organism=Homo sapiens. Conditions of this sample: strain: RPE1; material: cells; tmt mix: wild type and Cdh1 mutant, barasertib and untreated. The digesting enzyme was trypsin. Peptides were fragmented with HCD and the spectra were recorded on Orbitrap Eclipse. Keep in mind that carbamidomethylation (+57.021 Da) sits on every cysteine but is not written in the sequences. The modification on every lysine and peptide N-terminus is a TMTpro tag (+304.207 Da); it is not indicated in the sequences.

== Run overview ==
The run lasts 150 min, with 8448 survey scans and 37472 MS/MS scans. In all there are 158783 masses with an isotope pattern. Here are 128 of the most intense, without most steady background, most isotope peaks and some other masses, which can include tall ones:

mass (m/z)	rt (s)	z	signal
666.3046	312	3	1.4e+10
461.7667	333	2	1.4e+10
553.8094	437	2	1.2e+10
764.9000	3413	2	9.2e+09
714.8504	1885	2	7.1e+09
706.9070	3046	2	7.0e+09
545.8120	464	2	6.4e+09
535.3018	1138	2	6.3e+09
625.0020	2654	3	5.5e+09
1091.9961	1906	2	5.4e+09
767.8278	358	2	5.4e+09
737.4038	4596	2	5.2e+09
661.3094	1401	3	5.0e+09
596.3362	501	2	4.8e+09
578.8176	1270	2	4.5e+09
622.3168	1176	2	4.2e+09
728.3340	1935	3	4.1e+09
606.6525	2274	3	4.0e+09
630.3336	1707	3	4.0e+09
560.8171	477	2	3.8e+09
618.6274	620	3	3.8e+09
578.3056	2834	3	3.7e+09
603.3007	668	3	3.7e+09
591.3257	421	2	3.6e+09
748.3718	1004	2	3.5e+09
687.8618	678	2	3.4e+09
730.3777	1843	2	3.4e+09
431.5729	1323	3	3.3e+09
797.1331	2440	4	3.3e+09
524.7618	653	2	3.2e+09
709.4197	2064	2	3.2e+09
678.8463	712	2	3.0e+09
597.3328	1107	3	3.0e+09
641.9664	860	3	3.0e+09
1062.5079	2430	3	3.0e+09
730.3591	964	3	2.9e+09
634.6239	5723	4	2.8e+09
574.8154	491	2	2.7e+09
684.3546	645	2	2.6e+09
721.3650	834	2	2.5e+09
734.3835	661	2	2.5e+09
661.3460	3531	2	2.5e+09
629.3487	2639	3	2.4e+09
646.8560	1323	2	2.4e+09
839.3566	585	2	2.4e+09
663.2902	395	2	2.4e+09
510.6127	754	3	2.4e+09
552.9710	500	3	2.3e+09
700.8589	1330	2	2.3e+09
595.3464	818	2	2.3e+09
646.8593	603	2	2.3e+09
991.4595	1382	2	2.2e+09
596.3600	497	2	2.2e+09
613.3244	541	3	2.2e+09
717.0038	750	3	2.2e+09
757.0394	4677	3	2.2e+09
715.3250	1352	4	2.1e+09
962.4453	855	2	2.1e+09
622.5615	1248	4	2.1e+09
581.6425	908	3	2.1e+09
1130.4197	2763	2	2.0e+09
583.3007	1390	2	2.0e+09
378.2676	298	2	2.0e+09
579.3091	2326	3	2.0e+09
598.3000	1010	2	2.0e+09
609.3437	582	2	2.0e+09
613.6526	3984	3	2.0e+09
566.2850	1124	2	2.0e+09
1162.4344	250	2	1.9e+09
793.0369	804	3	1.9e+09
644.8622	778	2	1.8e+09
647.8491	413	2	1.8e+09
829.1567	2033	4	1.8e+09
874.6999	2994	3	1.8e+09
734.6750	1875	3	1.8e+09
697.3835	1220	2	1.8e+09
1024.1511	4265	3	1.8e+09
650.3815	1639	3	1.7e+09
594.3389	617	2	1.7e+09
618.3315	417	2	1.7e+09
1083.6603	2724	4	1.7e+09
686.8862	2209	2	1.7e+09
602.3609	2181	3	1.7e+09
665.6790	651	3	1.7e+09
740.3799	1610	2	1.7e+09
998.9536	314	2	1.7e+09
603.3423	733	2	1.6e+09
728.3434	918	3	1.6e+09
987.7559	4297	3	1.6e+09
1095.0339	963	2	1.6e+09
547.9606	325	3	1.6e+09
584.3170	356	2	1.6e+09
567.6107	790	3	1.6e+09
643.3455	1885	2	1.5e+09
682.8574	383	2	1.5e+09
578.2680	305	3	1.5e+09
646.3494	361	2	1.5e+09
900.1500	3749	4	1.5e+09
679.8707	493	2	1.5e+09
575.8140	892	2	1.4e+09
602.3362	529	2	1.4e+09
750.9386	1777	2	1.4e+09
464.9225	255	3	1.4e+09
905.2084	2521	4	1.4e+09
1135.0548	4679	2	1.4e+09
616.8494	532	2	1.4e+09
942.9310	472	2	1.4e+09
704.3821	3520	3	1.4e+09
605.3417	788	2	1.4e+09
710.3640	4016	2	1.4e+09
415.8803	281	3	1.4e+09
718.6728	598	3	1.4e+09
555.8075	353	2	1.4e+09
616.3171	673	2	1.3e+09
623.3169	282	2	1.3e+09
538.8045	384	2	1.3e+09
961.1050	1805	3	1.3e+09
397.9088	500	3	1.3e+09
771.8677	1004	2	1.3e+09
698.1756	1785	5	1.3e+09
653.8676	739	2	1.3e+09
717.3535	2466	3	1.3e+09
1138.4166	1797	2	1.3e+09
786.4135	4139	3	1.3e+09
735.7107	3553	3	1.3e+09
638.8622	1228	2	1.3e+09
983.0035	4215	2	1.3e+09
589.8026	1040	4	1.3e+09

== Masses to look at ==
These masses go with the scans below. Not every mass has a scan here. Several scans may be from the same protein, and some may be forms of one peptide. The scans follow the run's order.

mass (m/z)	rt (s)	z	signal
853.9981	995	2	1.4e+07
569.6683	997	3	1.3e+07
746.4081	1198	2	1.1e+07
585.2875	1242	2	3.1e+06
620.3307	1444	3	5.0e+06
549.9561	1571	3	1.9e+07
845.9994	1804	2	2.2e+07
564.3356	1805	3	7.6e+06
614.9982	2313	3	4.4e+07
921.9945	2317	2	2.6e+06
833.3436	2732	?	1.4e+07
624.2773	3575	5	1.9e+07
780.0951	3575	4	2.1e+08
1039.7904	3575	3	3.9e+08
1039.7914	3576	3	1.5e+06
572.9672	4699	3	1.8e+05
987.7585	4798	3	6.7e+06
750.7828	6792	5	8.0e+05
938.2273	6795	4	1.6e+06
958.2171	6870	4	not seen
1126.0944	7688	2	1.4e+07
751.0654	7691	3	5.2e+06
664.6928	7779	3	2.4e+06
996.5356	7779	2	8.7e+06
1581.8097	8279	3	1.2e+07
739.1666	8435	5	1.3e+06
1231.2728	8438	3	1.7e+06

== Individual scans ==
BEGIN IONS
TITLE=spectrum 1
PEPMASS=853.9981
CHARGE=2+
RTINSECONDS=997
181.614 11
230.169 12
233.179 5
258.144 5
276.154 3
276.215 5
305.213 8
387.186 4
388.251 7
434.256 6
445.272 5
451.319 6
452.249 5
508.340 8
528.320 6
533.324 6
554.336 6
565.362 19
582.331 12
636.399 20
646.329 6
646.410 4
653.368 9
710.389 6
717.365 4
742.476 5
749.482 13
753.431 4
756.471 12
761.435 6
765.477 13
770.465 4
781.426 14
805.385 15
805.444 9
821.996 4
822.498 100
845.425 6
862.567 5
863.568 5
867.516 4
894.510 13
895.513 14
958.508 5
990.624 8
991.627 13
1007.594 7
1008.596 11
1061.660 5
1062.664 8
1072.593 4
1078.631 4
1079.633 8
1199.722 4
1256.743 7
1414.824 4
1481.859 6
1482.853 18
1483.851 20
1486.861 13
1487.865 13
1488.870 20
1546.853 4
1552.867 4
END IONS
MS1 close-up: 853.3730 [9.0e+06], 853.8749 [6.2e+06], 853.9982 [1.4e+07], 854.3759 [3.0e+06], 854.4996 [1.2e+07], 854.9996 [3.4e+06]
Fragment annotation: 305.213 = whole tag | 445.272 = b2-CH4SO | 451.319 = y1 | 452.249 = b1 | 508.340 = y2 | 565.362 = y3 | 582.331 = b3-CH4SO | 636.399 = y4 | 646.329 = b3 | 653.368 = b4-CH4SO | 710.389 = b5-CH4SO | 717.365 = b4 | 749.482 = y5 | 781.426 = b6-CH4SO | 821.996 = precursor-CH4SO 2+ | 845.425 = b6 | 862.567 = y6 | 863.568 = y6 isotope | 894.510 = b7-CH4SO | 895.513 = b7-CH4SO isotope | 958.508 = b7 | 990.624 = y8 | 1007.594 = b8-CH4SO | 1061.660 = y9 | 1078.631 = b9-CH4SO
Assignment: M(ox)GHAGAIIAGGK (confidence 99%)

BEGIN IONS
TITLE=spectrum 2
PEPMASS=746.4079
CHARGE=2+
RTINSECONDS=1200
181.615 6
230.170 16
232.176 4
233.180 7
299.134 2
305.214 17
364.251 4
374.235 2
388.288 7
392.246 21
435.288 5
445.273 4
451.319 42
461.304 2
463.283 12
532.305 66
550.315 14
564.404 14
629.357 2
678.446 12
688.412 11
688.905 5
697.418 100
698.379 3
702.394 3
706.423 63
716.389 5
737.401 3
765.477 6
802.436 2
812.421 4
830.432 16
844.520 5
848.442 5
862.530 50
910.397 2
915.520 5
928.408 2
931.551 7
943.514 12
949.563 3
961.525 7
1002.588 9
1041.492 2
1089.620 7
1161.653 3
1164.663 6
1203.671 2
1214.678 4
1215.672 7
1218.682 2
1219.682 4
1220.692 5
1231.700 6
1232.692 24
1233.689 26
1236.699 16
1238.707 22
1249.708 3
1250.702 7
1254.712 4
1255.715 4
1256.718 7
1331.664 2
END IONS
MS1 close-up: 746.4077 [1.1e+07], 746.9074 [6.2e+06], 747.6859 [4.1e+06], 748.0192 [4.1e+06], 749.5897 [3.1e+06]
Fragment annotation: 299.134 = int PSN | 305.214 = whole tag | 364.251 = a1 | 374.235 = y4-H2O 2+ | 392.246 = b1 | 435.288 = a2 | 445.273 = b2-H2O | 451.319 = y1 | 463.283 = b2 | 532.305 = b3-H3PO4 | 564.404 = y2 | 629.357 = b4-H3PO4 | 678.446 = y3 | 697.418 = precursor-H3PO4 2+ | 716.389 = b5-H3PO4 | 737.401 = precursor-H2O 2+ | 765.477 = y4 | 830.432 = b6-H3PO4 | 844.520 = y5-H2O | 862.530 = y5 | 910.397 = b6-H2O | 928.408 = b6 | 931.551 = y6-H3PO4 | 943.514 = b7-H3PO4 | 1002.588 = y7-H3PO4 | 1041.492 = b7
Assignment: SAS(ph)PSNIK (confidence 99%)

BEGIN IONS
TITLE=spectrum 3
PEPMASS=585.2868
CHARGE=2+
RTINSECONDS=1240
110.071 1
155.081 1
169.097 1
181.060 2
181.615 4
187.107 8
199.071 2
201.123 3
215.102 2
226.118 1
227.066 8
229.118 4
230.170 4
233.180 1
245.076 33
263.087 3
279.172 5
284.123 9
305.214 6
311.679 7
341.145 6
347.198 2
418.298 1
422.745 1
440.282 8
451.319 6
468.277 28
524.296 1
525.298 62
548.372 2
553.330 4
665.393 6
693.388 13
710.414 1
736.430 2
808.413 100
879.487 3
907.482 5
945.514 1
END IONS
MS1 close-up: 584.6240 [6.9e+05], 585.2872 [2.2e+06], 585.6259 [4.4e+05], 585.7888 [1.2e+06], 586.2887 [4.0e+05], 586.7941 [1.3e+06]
Fragment annotation: 155.081 = int GP | 169.097 = int PA | 187.107 = int DV-CO | 201.123 = int VE-CO | 215.102 = int DV | 226.118 = int GPA | 229.118 = int VE | 245.076 = y2-H2O | 263.087 = y2 | 284.123 = int PAD | 305.214 = whole tag | 341.145 = int GPAD | 440.282 = a1 | 468.277 = b1 | 525.298 = b2 | 665.393 = a4 | 693.388 = b4 | 808.413 = b5 | 879.487 = a6 | 907.482 = b6
Assignment: YGPADVED (confidence 98%)

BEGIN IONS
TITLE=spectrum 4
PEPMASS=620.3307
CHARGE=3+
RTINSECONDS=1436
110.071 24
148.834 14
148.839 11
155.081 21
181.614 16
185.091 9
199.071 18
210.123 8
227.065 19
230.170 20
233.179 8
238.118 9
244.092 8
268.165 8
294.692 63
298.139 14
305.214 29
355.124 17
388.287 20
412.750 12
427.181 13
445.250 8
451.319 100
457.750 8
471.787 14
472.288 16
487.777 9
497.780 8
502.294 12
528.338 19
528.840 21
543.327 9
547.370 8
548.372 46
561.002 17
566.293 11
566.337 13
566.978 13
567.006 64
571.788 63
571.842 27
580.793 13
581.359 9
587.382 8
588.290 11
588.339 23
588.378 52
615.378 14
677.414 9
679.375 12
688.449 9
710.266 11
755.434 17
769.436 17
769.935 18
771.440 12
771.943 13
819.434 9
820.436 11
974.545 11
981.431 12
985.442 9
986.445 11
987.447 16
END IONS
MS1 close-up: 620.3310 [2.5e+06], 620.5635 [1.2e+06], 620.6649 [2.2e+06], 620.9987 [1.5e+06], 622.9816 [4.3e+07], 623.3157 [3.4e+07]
Fragment annotation: 110.071 = immonium H | 294.692 = y2 2+ | 305.214 = whole tag | 451.319 = y1 | 471.787 = y6 2+ | 472.288 = y6 2+ isotope | 502.294 = b2-CH4SO | 566.293 = b2 | 588.378 = y2 | 615.378 = b3-CH4SO | 679.375 = b3 | 819.434 = b5-H3PO4
Assignment: M(ox)NIAS(ph)PGTVHK (confidence 98%)

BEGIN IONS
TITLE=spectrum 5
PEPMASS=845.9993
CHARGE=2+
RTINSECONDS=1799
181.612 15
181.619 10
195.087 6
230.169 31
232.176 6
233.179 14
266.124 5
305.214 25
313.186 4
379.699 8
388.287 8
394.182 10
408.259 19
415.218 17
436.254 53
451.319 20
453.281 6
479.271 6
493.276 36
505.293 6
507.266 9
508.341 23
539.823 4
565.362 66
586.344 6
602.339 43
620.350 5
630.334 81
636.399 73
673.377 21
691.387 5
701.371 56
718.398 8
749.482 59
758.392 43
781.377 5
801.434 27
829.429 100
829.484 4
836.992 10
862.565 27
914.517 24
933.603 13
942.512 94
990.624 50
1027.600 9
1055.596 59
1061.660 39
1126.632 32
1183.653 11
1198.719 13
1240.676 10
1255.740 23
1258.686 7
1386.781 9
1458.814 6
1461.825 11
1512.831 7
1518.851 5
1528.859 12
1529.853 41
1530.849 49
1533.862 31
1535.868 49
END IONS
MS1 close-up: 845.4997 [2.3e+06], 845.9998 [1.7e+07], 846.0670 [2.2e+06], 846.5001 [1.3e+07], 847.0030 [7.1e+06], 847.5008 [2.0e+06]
Against scan 1, the neutral mass is about 16.00 Da lighter. Recurring here: scan 1's y1, y2, y3, y4, y5, y6, y8 and y9. Moved by the same mass: that scan's b1 to 436.254, b3 to 630.334, b4 to 701.371, b6 to 829.429, b7 to 942.512.
Fragment annotation: 195.087 = int GH | 266.124 = int GHA | 305.214 = whole tag | 313.186 = int AGAI | 408.259 = a1 | 415.218 = b6 2+ | 436.254 = b1 | 451.319 = y1 | 493.276 = b2 | 508.341 = y2 | 565.362 = y3 | 602.339 = a3 | 630.334 = b3 | 636.399 = y4 | 673.377 = a4 | 701.371 = b4 | 749.482 = y5 | 758.392 = b5 | 801.434 = a6 | 829.429 = b6 | 836.992 = precursor-H2O 2+ | 862.565 = y6 | 914.517 = a7 | 933.603 = y7 | 942.512 = b7 | 990.624 = y8 | 1027.600 = a8 | 1055.596 = b8 | 1061.660 = y9 | 1126.632 = b9 | 1183.653 = b10 | 1198.719 = y10 | 1240.676 = b11 | 1255.740 = y11
Assignment: MGHAGAIIAGGK (confidence 99%)

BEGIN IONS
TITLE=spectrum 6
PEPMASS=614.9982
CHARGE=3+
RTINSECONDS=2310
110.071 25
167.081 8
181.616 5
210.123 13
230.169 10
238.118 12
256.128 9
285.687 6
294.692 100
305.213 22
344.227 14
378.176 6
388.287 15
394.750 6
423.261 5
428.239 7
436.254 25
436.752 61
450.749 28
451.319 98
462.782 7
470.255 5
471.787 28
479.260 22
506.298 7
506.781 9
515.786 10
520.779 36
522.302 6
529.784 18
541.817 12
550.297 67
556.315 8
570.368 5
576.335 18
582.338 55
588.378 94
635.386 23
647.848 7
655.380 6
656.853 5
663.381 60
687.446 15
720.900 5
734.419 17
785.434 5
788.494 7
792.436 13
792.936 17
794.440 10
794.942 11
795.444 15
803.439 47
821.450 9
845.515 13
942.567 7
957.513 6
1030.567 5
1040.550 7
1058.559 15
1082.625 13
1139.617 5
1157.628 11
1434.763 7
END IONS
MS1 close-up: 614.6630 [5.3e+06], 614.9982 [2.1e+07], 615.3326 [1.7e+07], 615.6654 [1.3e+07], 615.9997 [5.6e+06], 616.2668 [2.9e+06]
Against scan 4, this peptide measures about 16.00 Da lighter. The peaks in common include scan 4's y1, y2, y2 2+ and y6 2+. Moved by the same mass: that scan's b2 to 550.297, b3 to 663.381.
Fragment annotation: 110.071 = immonium H | 238.118 = int PGT-H2O | 256.128 = int PGT | 294.692 = y2 2+ | 305.213 = whole tag | 344.227 = y3 2+ | 394.750 = y4 2+ | 423.261 = y5 2+ | 436.254 = b1 | 451.319 = y1 | 462.782 = y6-H2O 2+ | 471.787 = y6 2+ | 506.298 = y7-H3PO4 2+ | 522.302 = a2 | 541.817 = y8-H3PO4 2+ | 550.297 = b2 | 570.368 = y2-H2O | 582.338 = precursor-H3PO4 3+ | 588.378 = y2 | 635.386 = a3 | 647.848 = b10-H3PO4 2+ | 655.380 = y10-H3PO4 2+ | 663.381 = b3 | 687.446 = y3 | 734.419 = b4 | 788.494 = y4 | 803.439 = b5-H3PO4 | 845.515 = y5 | 942.567 = y6 | 957.513 = b7-H3PO4 | 1058.559 = b8-H3PO4 | 1082.625 = y8-H3PO4 | 1157.628 = b9-H3PO4
Assignment: MNIAS(ph)PGTVHK (confidence 99%)

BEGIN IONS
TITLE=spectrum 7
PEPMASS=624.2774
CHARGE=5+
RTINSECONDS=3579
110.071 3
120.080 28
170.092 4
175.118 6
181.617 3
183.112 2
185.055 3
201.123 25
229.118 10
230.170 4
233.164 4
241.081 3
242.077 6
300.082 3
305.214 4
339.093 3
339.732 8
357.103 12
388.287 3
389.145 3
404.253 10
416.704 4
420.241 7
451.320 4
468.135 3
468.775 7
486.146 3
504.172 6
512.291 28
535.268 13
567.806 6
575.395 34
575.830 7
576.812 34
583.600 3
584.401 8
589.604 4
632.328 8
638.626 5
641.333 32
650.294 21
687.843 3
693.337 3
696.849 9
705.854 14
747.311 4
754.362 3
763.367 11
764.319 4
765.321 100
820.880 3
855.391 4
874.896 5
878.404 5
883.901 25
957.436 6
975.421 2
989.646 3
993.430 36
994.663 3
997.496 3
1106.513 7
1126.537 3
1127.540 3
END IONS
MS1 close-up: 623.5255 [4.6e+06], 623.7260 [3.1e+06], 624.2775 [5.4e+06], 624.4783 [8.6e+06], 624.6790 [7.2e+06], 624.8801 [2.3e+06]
Fragment annotation: 120.080 = immonium F | 175.118 = y1 | 201.123 = int DI-CO | 229.118 = int DI | 305.214 = whole tag | 339.732 = y3 2+ | 404.253 = y4 2+ | 420.241 = b1 | 468.775 = y5 2+ | 512.291 = y6 2+ | 535.268 = b2 | 567.806 = y7-H2O 2+ | 576.812 = y7 2+ | 632.328 = y8-H2O 2+ | 641.333 = y8 2+ | 650.294 = b3 | 696.849 = y9-H2O 2+ | 705.854 = y9 2+ | 754.362 = y10-H2O 2+ | 763.367 = y10 2+ | 765.321 = b4 | 820.880 = y11 2+ | 855.391 = y12-H3PO4 2+ | 878.404 = b5 | 883.901 = y13-H3PO4 2+ | 957.436 = y14-H3PO4 2+ | 975.421 = b6-H2O | 993.430 = b6 | 1106.513 = b7
Assignment: DDDDIDLFGS(ph)DDEEESEEAKR (confidence 98%)

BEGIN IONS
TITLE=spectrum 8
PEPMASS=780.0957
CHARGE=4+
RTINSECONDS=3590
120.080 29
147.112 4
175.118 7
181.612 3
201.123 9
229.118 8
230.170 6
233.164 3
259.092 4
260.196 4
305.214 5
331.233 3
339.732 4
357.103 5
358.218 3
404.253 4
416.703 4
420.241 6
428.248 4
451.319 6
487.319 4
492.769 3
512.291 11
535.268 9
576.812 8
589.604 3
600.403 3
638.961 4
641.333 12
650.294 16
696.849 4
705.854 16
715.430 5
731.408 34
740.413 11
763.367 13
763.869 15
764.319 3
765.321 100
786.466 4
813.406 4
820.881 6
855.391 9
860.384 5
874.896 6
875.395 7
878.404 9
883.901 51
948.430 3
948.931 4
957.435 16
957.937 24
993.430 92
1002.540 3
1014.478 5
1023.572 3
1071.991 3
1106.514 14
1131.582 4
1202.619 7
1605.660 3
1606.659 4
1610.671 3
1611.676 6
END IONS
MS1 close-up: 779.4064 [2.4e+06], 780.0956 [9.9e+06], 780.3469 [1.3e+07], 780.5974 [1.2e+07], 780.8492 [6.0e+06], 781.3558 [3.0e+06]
Same neutral mass as scan 7, in a different charge state and at about the same time. Recurring here: that scan's y3 2+, y4 2+, y6 2+, y7 2+, y8 2+, y9 2+, y10 2+ and y11 2+.
Fragment annotation: 120.080 = immonium F | 175.118 = y1 | 201.123 = int DI-CO | 229.118 = int DI | 259.092 = int EE | 305.214 = whole tag | 339.732 = y3 2+ | 404.253 = y4 2+ | 420.241 = b1 | 512.291 = y6 2+ | 535.268 = b2 | 576.812 = y7 2+ | 641.333 = y8 2+ | 650.294 = b3 | 696.849 = y9-H2O 2+ | 705.854 = y9 2+ | 763.367 = y10 2+ | 763.869 = y10 2+ isotope | 765.321 = b4 | 820.881 = y11 2+ | 855.391 = y12-H3PO4 2+ | 878.404 = b5 | 883.901 = y13-H3PO4 2+ | 957.435 = y14-H3PO4 2+ | 957.937 = y14-H3PO4 2+ isotope | 993.430 = b6 | 1023.572 = y6 | 1106.514 = b7
Assignment: DDDDIDLFGS(ph)DDEEESEEAKR (confidence 99%)

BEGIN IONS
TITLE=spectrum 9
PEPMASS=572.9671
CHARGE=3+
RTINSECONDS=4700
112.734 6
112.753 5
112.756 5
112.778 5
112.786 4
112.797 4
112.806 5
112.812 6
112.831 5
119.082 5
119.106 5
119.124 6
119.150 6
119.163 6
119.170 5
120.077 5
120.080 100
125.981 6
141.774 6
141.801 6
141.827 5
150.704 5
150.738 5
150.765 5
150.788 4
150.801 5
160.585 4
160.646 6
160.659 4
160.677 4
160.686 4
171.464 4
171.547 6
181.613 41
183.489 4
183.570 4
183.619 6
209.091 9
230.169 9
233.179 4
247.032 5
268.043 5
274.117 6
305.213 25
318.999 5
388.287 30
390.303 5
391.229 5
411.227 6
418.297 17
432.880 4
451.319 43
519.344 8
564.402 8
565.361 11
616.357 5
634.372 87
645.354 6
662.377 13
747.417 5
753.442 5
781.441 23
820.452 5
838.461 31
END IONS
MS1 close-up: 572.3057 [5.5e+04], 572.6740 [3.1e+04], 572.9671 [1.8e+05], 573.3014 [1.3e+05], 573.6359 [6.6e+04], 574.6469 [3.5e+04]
Fragment annotation: 120.080 = immonium F | 305.213 = whole tag | 390.303 = a1 | 391.229 = y4-H3PO4 2+ | 418.297 = b1 | 451.319 = y1 | 519.344 = b2 | 565.361 = y2 | 616.357 = b3-H2O | 634.372 = b3 | 753.442 = a4 | 781.441 = b4 | 820.452 = b5-H2O | 838.461 = b5
Assignment: LTDFGFS(ph)NK (confidence 99%)

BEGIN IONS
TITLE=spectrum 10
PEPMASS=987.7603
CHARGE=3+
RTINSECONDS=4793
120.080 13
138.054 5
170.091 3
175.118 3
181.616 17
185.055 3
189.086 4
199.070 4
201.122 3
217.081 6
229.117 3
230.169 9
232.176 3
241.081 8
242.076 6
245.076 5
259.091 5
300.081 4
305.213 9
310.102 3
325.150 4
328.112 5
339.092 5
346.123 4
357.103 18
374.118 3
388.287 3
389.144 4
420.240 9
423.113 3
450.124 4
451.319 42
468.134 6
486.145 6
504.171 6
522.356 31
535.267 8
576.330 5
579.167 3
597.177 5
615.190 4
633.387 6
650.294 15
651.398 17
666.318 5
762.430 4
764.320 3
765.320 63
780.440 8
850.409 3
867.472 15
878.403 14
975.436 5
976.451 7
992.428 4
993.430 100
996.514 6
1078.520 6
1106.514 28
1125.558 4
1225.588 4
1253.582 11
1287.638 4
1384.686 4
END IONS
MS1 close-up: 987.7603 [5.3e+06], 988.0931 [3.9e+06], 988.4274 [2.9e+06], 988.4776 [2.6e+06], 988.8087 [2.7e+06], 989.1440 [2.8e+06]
Against scan 7, this peptide measures about 156.09 Da lighter. Shared peaks include scan 7's b1, b2, b3, b4, b5, b6 and b7.
Fragment annotation: 120.080 = immonium F | 189.086 = int ES-CO | 199.070 = int ES-H2O | 201.122 = int DI-CO | 217.081 = int ES | 229.117 = int DI | 241.081 = int EE-H2O | 245.076 = int DE | 259.091 = int EE | 305.213 = whole tag | 328.112 = int EES-H2O | 346.123 = int EES | 374.118 = int DEE | 420.240 = b1 | 451.319 = y1 | 522.356 = y2 | 535.267 = b2 | 633.387 = y3-H2O | 650.294 = b3 | 651.398 = y3 | 762.430 = y4-H2O | 765.320 = b4 | 780.440 = y4 | 850.409 = a5 | 867.472 = y5 | 878.403 = b5 | 993.430 = b6 | 996.514 = y6 | 1078.520 = a7 | 1106.514 = b7 | 1125.558 = y7 | 1225.588 = a8 | 1253.582 = b8
Assignment: DDDDIDLFGS(ph)DDEEESEEAK (confidence 99%)

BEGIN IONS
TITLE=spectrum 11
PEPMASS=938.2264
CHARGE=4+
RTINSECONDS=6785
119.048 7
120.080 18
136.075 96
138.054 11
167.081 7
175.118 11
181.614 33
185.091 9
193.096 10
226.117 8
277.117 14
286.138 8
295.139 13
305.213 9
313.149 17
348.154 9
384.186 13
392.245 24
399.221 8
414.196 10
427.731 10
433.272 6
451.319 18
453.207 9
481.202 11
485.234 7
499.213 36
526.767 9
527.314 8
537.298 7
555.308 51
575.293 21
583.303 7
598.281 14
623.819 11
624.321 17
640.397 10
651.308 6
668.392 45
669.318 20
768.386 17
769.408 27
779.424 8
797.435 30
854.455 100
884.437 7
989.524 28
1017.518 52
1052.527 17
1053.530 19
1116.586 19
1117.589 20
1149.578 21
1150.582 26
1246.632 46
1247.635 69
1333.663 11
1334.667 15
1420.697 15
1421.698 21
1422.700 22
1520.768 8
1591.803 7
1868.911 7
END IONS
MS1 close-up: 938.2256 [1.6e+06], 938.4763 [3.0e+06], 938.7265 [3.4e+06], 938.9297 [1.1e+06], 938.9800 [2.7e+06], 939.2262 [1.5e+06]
Fragment annotation: 120.080 = immonium F | 136.075 = immonium Y | 167.081 = int PS-H2O | 175.118 = y1 | 185.091 = int PS | 277.117 = int FE | 286.138 = int ADV | 295.139 = int PSQ-H2O | 305.213 = whole tag | 313.149 = int PSQ | 348.154 = int FEA | 384.186 = int PSQA | 392.245 = b1 | 414.196 = int QADV | 499.213 = int PSQAD | 526.767 = y9 2+ | 527.314 = a2 | 537.298 = b2-H2O | 555.308 = b2 | 575.293 = y10 2+ | 598.281 = int PSQADV | 623.819 = y11 2+ | 640.397 = a3 | 668.392 = b3 | 769.408 = y6 | 779.424 = b4-H2O | 797.435 = b4 | 854.455 = b5 | 884.437 = y7 | 989.524 = a6 | 1017.518 = b6 | 1052.527 = y9 | 1053.530 = y9 isotope | 1116.586 = b7 | 1117.589 = b7 isotope | 1149.578 = y10 | 1150.582 = y10 isotope | 1246.632 = y11 | 1247.635 = y11 isotope | 1333.663 = y12 | 1334.667 = y12 isotope | 1420.697 = y13 | 1421.698 = y13 isotope | 1422.700 = y13 2nd isotope
Assignment: SYIEGYVPSQADVAVFEAVSSPPPADLCHALR (confidence 90%)

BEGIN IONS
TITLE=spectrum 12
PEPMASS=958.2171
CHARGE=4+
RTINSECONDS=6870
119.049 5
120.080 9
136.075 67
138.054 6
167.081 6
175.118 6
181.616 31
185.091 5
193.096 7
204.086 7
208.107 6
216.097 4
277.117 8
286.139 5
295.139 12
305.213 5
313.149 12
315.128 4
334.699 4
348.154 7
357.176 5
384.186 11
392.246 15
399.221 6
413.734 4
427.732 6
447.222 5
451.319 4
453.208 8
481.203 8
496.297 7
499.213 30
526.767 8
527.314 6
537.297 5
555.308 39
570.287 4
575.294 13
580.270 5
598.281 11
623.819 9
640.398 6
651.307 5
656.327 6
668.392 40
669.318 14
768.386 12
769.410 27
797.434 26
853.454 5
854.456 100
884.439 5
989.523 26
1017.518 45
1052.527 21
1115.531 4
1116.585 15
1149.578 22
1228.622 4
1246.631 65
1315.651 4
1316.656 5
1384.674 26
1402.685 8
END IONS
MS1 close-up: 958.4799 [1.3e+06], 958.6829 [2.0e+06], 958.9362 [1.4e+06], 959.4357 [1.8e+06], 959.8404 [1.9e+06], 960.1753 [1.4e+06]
Relative to scan 11, this peptide measures about 79.96 Da heavier. Shared peaks include scan 11's y6, y7, y9, y9 2+, y10, y10 2+, y11 and y11 2+.
Fragment annotation: 120.080 = immonium F | 136.075 = immonium Y | 167.081 = int PS-H2O | 175.118 = y1 | 185.091 = int PS | 216.097 = int SQ | 277.117 = int FE | 286.139 = int ADV | 295.139 = int PSQ-H2O | 305.213 = whole tag | 313.149 = int PSQ | 315.128 = int QAD | 348.154 = int FEA | 357.176 = int ADVA | 384.186 = int PSQA | 392.246 = b1 | 447.222 = int YVPS | 496.297 = y4 | 499.213 = int PSQAD | 526.767 = y9 2+ | 527.314 = a2 | 537.297 = b2-H2O | 555.308 = b2 | 575.294 = y10 2+ | 598.281 = int PSQADV | 623.819 = y11 2+ | 640.398 = a3 | 656.327 = y5 | 668.392 = b3 | 769.410 = y6 | 797.434 = b4 | 854.456 = b5 | 884.439 = y7 | 989.523 = a6 | 1017.518 = b6 | 1052.527 = y9 | 1116.585 = b7 | 1149.578 = y10 | 1228.622 = y11-H2O | 1246.631 = y11 | 1315.651 = y12-H3PO4 | 1316.656 = y12-H3PO4 isotope | 1402.685 = y13-H3PO4
Assignment: SYIEGYVPSQADVAVFEAVSS(ph)PPPADLCHALR (confidence 95%)

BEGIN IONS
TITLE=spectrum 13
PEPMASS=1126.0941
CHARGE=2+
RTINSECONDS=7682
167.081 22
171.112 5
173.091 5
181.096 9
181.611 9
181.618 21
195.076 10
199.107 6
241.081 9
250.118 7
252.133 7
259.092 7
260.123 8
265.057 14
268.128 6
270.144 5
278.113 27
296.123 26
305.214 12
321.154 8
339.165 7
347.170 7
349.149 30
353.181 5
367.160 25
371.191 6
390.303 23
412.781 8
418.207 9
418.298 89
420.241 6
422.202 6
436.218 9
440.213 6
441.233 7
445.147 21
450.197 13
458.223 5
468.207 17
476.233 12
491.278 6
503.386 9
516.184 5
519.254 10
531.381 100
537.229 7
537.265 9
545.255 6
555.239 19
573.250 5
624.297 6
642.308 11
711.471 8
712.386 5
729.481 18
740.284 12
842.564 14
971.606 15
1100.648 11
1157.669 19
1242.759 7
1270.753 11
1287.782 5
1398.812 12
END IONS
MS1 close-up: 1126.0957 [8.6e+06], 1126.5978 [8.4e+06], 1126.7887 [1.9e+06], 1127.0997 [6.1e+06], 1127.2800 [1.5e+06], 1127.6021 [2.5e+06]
Fragment annotation: 171.112 = int GL | 173.091 = int TA | 181.096 = int PT-H2O | 199.107 = int PT | 241.081 = int EE-H2O | 252.133 = int PTA-H2O | 259.092 = int EE | 260.123 = y3-H2O | 265.057 = int PS(ph) | 270.144 = int PTA | 305.214 = whole tag | 371.191 = int PTAT | 390.303 = a1 | 418.298 = b1 | 441.233 = int PTLE | 458.223 = y5-H2O | 476.233 = y5 | 503.386 = a2 | 531.381 = b2 | 545.255 = y6-H3PO4 | 642.308 = y7-H3PO4 | 711.471 = b4-H2O | 729.481 = b4 | 740.284 = y7 | 842.564 = b5 | 971.606 = b6 | 1100.648 = b7 | 1157.669 = b8 | 1242.759 = a9 | 1270.753 = b9 | 1398.812 = b10
Assignment: IIPTLEEGLQLPS(ph)PTATS (confidence 98%)

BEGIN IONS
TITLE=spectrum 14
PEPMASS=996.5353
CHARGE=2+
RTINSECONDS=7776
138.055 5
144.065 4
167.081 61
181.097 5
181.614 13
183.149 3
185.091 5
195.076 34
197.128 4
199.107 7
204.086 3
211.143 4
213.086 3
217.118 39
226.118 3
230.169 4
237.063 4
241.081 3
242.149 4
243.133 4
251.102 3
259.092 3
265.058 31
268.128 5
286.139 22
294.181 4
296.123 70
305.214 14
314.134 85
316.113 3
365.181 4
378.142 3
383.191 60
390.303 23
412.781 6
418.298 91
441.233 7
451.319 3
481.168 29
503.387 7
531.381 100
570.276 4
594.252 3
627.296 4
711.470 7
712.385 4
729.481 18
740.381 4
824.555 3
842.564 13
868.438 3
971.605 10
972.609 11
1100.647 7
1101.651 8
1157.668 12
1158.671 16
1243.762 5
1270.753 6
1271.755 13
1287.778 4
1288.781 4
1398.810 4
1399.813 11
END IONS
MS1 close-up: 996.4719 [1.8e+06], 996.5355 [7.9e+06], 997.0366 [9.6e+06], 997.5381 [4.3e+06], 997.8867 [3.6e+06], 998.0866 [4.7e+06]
Against scan 13, this peptide measures about 259.12 Da lighter. Recurring here: scan 13's b2, b4, b5, b6, b7, b8, b9 and b10. Shifted by that mass: scan 13's y5 to 217.118 (y2 here), y7 to 481.168 (y4 here).
Fragment annotation: 183.149 = int IP-CO | 199.107 = y2-H2O | 211.143 = int IP | 217.118 = y2 | 237.063 = int PS(ph)-CO | 241.081 = int EE-H2O | 242.149 = int LQ | 243.133 = int LE | 259.092 = int EE | 265.058 = int PS(ph) | 286.139 = y3-H3PO4 | 305.214 = whole tag | 316.113 = int EEG | 378.142 = int LPS(ph) | 383.191 = y4-H3PO4 | 390.303 = a1 | 418.298 = b1 | 441.233 = int PTLE | 481.168 = y4 | 503.387 = a2 | 531.381 = b2 | 570.276 = int PTLEE | 594.252 = y5 | 627.296 = int PTLEEG | 711.470 = b4-H2O | 729.481 = b4 | 824.555 = b5-H2O | 842.564 = b5 | 971.605 = b6 | 972.609 = b6 isotope | 1100.647 = b7 | 1101.651 = b7 isotope | 1157.668 = b8 | 1158.671 = b8 isotope | 1270.753 = b9 | 1398.810 = b10
Assignment: IIPTLEEGLQLPS(ph)PT (confidence 99%)

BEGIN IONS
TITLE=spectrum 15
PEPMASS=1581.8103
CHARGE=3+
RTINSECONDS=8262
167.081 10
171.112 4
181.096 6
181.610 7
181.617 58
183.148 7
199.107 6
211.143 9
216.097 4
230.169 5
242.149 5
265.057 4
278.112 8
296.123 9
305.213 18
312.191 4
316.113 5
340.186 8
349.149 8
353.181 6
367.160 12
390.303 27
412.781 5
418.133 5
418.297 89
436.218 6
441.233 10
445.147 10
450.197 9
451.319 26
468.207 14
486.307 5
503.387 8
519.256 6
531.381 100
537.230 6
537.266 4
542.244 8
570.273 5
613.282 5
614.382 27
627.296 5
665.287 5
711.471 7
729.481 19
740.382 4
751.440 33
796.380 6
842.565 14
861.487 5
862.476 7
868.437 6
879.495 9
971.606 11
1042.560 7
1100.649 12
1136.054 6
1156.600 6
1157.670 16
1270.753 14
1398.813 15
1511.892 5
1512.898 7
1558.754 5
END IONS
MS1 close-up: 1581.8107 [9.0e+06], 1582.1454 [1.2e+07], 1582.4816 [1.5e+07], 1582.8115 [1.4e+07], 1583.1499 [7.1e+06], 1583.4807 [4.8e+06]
Fragment annotation: 171.112 = int GL | 181.096 = int PT-H2O | 183.148 = int IP-CO | 199.107 = int PT | 211.143 = int IP | 216.097 = int SQ | 242.149 = int LQ | 265.057 = int PS(ph) | 278.112 = int NY | 305.213 = whole tag | 312.191 = int IPT | 316.113 = int EEG | 340.186 = int PLE | 390.303 = a1 | 418.297 = b1 | 441.233 = int PTLE | 451.319 = y1 | 503.387 = a2 | 519.256 = int LNYQ | 531.381 = b2 | 542.244 = int PLESD | 570.273 = int PTLEE | 613.282 = int PLESDA | 614.382 = y2 | 627.296 = int PTLEEG | 711.471 = b4-H2O | 729.481 = b4 | 751.440 = y3 | 842.565 = b5 | 861.487 = y4-H2O | 862.476 = y4-NH3 | 879.495 = y4 | 971.606 = b6 | 1042.560 = y5 | 1100.649 = b7 | 1156.600 = y6 | 1157.670 = b8 | 1270.753 = b9 | 1398.813 = b10 | 1511.892 = b11 | 1512.898 = b11 isotope | 1558.754 = y9
Assignment: IIPTLEEGLQLPS(ph)PTATSQLPLESDAVECLNYQHYK (confidence 45%) or IIPTLEEGLQLPSPTATSQLPLES(ph)DAVECLNYQHYK (confidence 15%) or IIPTLEEGLQLPSPTATS(ph)QLPLESDAVECLNYQHYK (confidence 10%) or IIPTLEEGLQLPSPT(ph)ATSQLPLESDAVECLNYQHYK (confidence 5%)
Same sequence; the site is what is uncertain.

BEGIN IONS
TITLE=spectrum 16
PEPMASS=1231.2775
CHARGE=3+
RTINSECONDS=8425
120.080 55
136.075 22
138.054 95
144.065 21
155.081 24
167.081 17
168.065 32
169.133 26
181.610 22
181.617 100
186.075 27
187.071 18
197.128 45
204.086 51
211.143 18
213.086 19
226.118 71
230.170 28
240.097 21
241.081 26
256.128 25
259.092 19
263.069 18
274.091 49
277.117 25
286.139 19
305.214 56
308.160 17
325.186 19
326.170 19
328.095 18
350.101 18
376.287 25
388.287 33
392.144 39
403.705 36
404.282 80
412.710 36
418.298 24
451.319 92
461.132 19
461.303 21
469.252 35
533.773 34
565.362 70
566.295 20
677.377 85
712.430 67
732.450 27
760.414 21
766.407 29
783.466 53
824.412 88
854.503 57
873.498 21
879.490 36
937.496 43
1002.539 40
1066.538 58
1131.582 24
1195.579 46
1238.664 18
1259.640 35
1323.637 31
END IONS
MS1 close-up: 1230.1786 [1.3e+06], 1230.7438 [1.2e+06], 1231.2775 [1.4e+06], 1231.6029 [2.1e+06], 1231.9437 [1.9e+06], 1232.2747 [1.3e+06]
Fragment annotation: 120.080 = immonium F | 136.075 = immonium Y | 286.139 = int DVA | 305.214 = whole tag | 350.101 = int SM(ox)D | 376.287 = a1 | 392.144 = int FED | 404.282 = b1 | 451.319 = y1 | 461.303 = b2 | 565.362 = y2 | 677.377 = b4 | 712.430 = y3 | 760.414 = b5-CH4SO | 783.466 = y4 | 824.412 = b5 | 854.503 = y5 | 873.498 = b6-CH4SO | 937.496 = b6 | 1002.539 = b7-CH4SO | 1066.538 = b7 | 1131.582 = b8-CH4SO | 1195.579 = b8 | 1238.664 = y9-CH4SO | 1259.640 = b9-CH4SO | 1323.637 = b9
Assignment: VGTDM(ox)LEEQITAFEDYVQSM(ox)DVAAFNK (confidence 99%)

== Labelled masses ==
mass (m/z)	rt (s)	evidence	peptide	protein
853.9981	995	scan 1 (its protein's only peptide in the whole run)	M(ox)GHAGAIIAGGK	SUCLG1 (rests on one peptide)
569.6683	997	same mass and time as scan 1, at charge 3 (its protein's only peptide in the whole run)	M(ox)GHAGAIIAGGK	SUCLG1 (rests on one peptide)
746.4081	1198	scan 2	SAS(ph)PSNIK	SNRK
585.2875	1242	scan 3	YGPADVED	EEF1B2
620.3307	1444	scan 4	M(ox)NIAS(ph)PGTVHK	SNRK
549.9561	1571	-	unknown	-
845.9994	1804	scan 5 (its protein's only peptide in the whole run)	MGHAGAIIAGGK	SUCLG1 (rests on one peptide)
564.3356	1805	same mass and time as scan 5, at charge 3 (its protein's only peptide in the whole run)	MGHAGAIIAGGK	SUCLG1 (rests on one peptide)
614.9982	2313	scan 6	MNIAS(ph)PGTVHK	SNRK
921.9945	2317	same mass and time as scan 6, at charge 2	MNIAS(ph)PGTVHK	SNRK
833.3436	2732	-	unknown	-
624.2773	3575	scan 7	DDDDIDLFGS(ph)DDEEESEEAKR	EEF1B2
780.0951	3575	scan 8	DDDDIDLFGS(ph)DDEEESEEAKR	EEF1B2
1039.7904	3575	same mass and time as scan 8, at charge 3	DDDDIDLFGS(ph)DDEEESEEAKR	EEF1B2
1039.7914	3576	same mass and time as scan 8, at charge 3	DDDDIDLFGS(ph)DDEEESEEAKR	EEF1B2
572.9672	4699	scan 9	LTDFGFS(ph)NK	SNRK
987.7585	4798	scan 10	DDDDIDLFGS(ph)DDEEESEEAK	EEF1B2
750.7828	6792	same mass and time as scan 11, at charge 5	SYIEGYVPSQADVAVFEAVSSPPPADLCHALR	EEF1B2
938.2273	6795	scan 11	SYIEGYVPSQADVAVFEAVSSPPPADLCHALR	EEF1B2
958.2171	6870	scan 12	SYIEGYVPSQADVAVFEAVSS(ph)PPPADLCHALR	EEF1B2
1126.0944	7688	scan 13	IIPTLEEGLQLPS(ph)PTATS	HNRNPK
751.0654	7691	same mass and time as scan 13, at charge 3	IIPTLEEGLQLPS(ph)PTATS	HNRNPK
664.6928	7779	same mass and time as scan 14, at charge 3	IIPTLEEGLQLPS(ph)PT	HNRNPK
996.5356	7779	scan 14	IIPTLEEGLQLPS(ph)PT	HNRNPK
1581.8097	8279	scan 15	IIPTLEEGLQLPS(ph)PTATSQLPLESDAVECLNYQHYK (site uncertain)	HNRNPK
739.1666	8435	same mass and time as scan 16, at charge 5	VGTDM(ox)LEEQITAFEDYVQSM(ox)DVAAFNK	EEF1B2
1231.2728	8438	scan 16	VGTDM(ox)LEEQITAFEDYVQSM(ox)DVAAFNK	EEF1B2

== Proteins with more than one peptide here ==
- Scans 2, 4, 6 and 9: 3 peptides of SNF-related serine/threonine-protein kinase (SNRK, Q9NRH2). These scans cover residues 156-164, 349-356 and 514-524 of its 765 residues.
- Scans 3, 7, 8, 10, 11, 12 and 16: 5 peptides of Elongation factor 1-beta (EEF1B2, P24534). These scans cover residues 23-54, 79-86, 97-117 and 198-224 of its 225 residues.
- Scans 13, 14 and 15: 3 peptides of Heterogeneous nuclear ribonucleoprotein K (HNRNPK, P61978). These scans cover residues 104-139 of its 463 residues.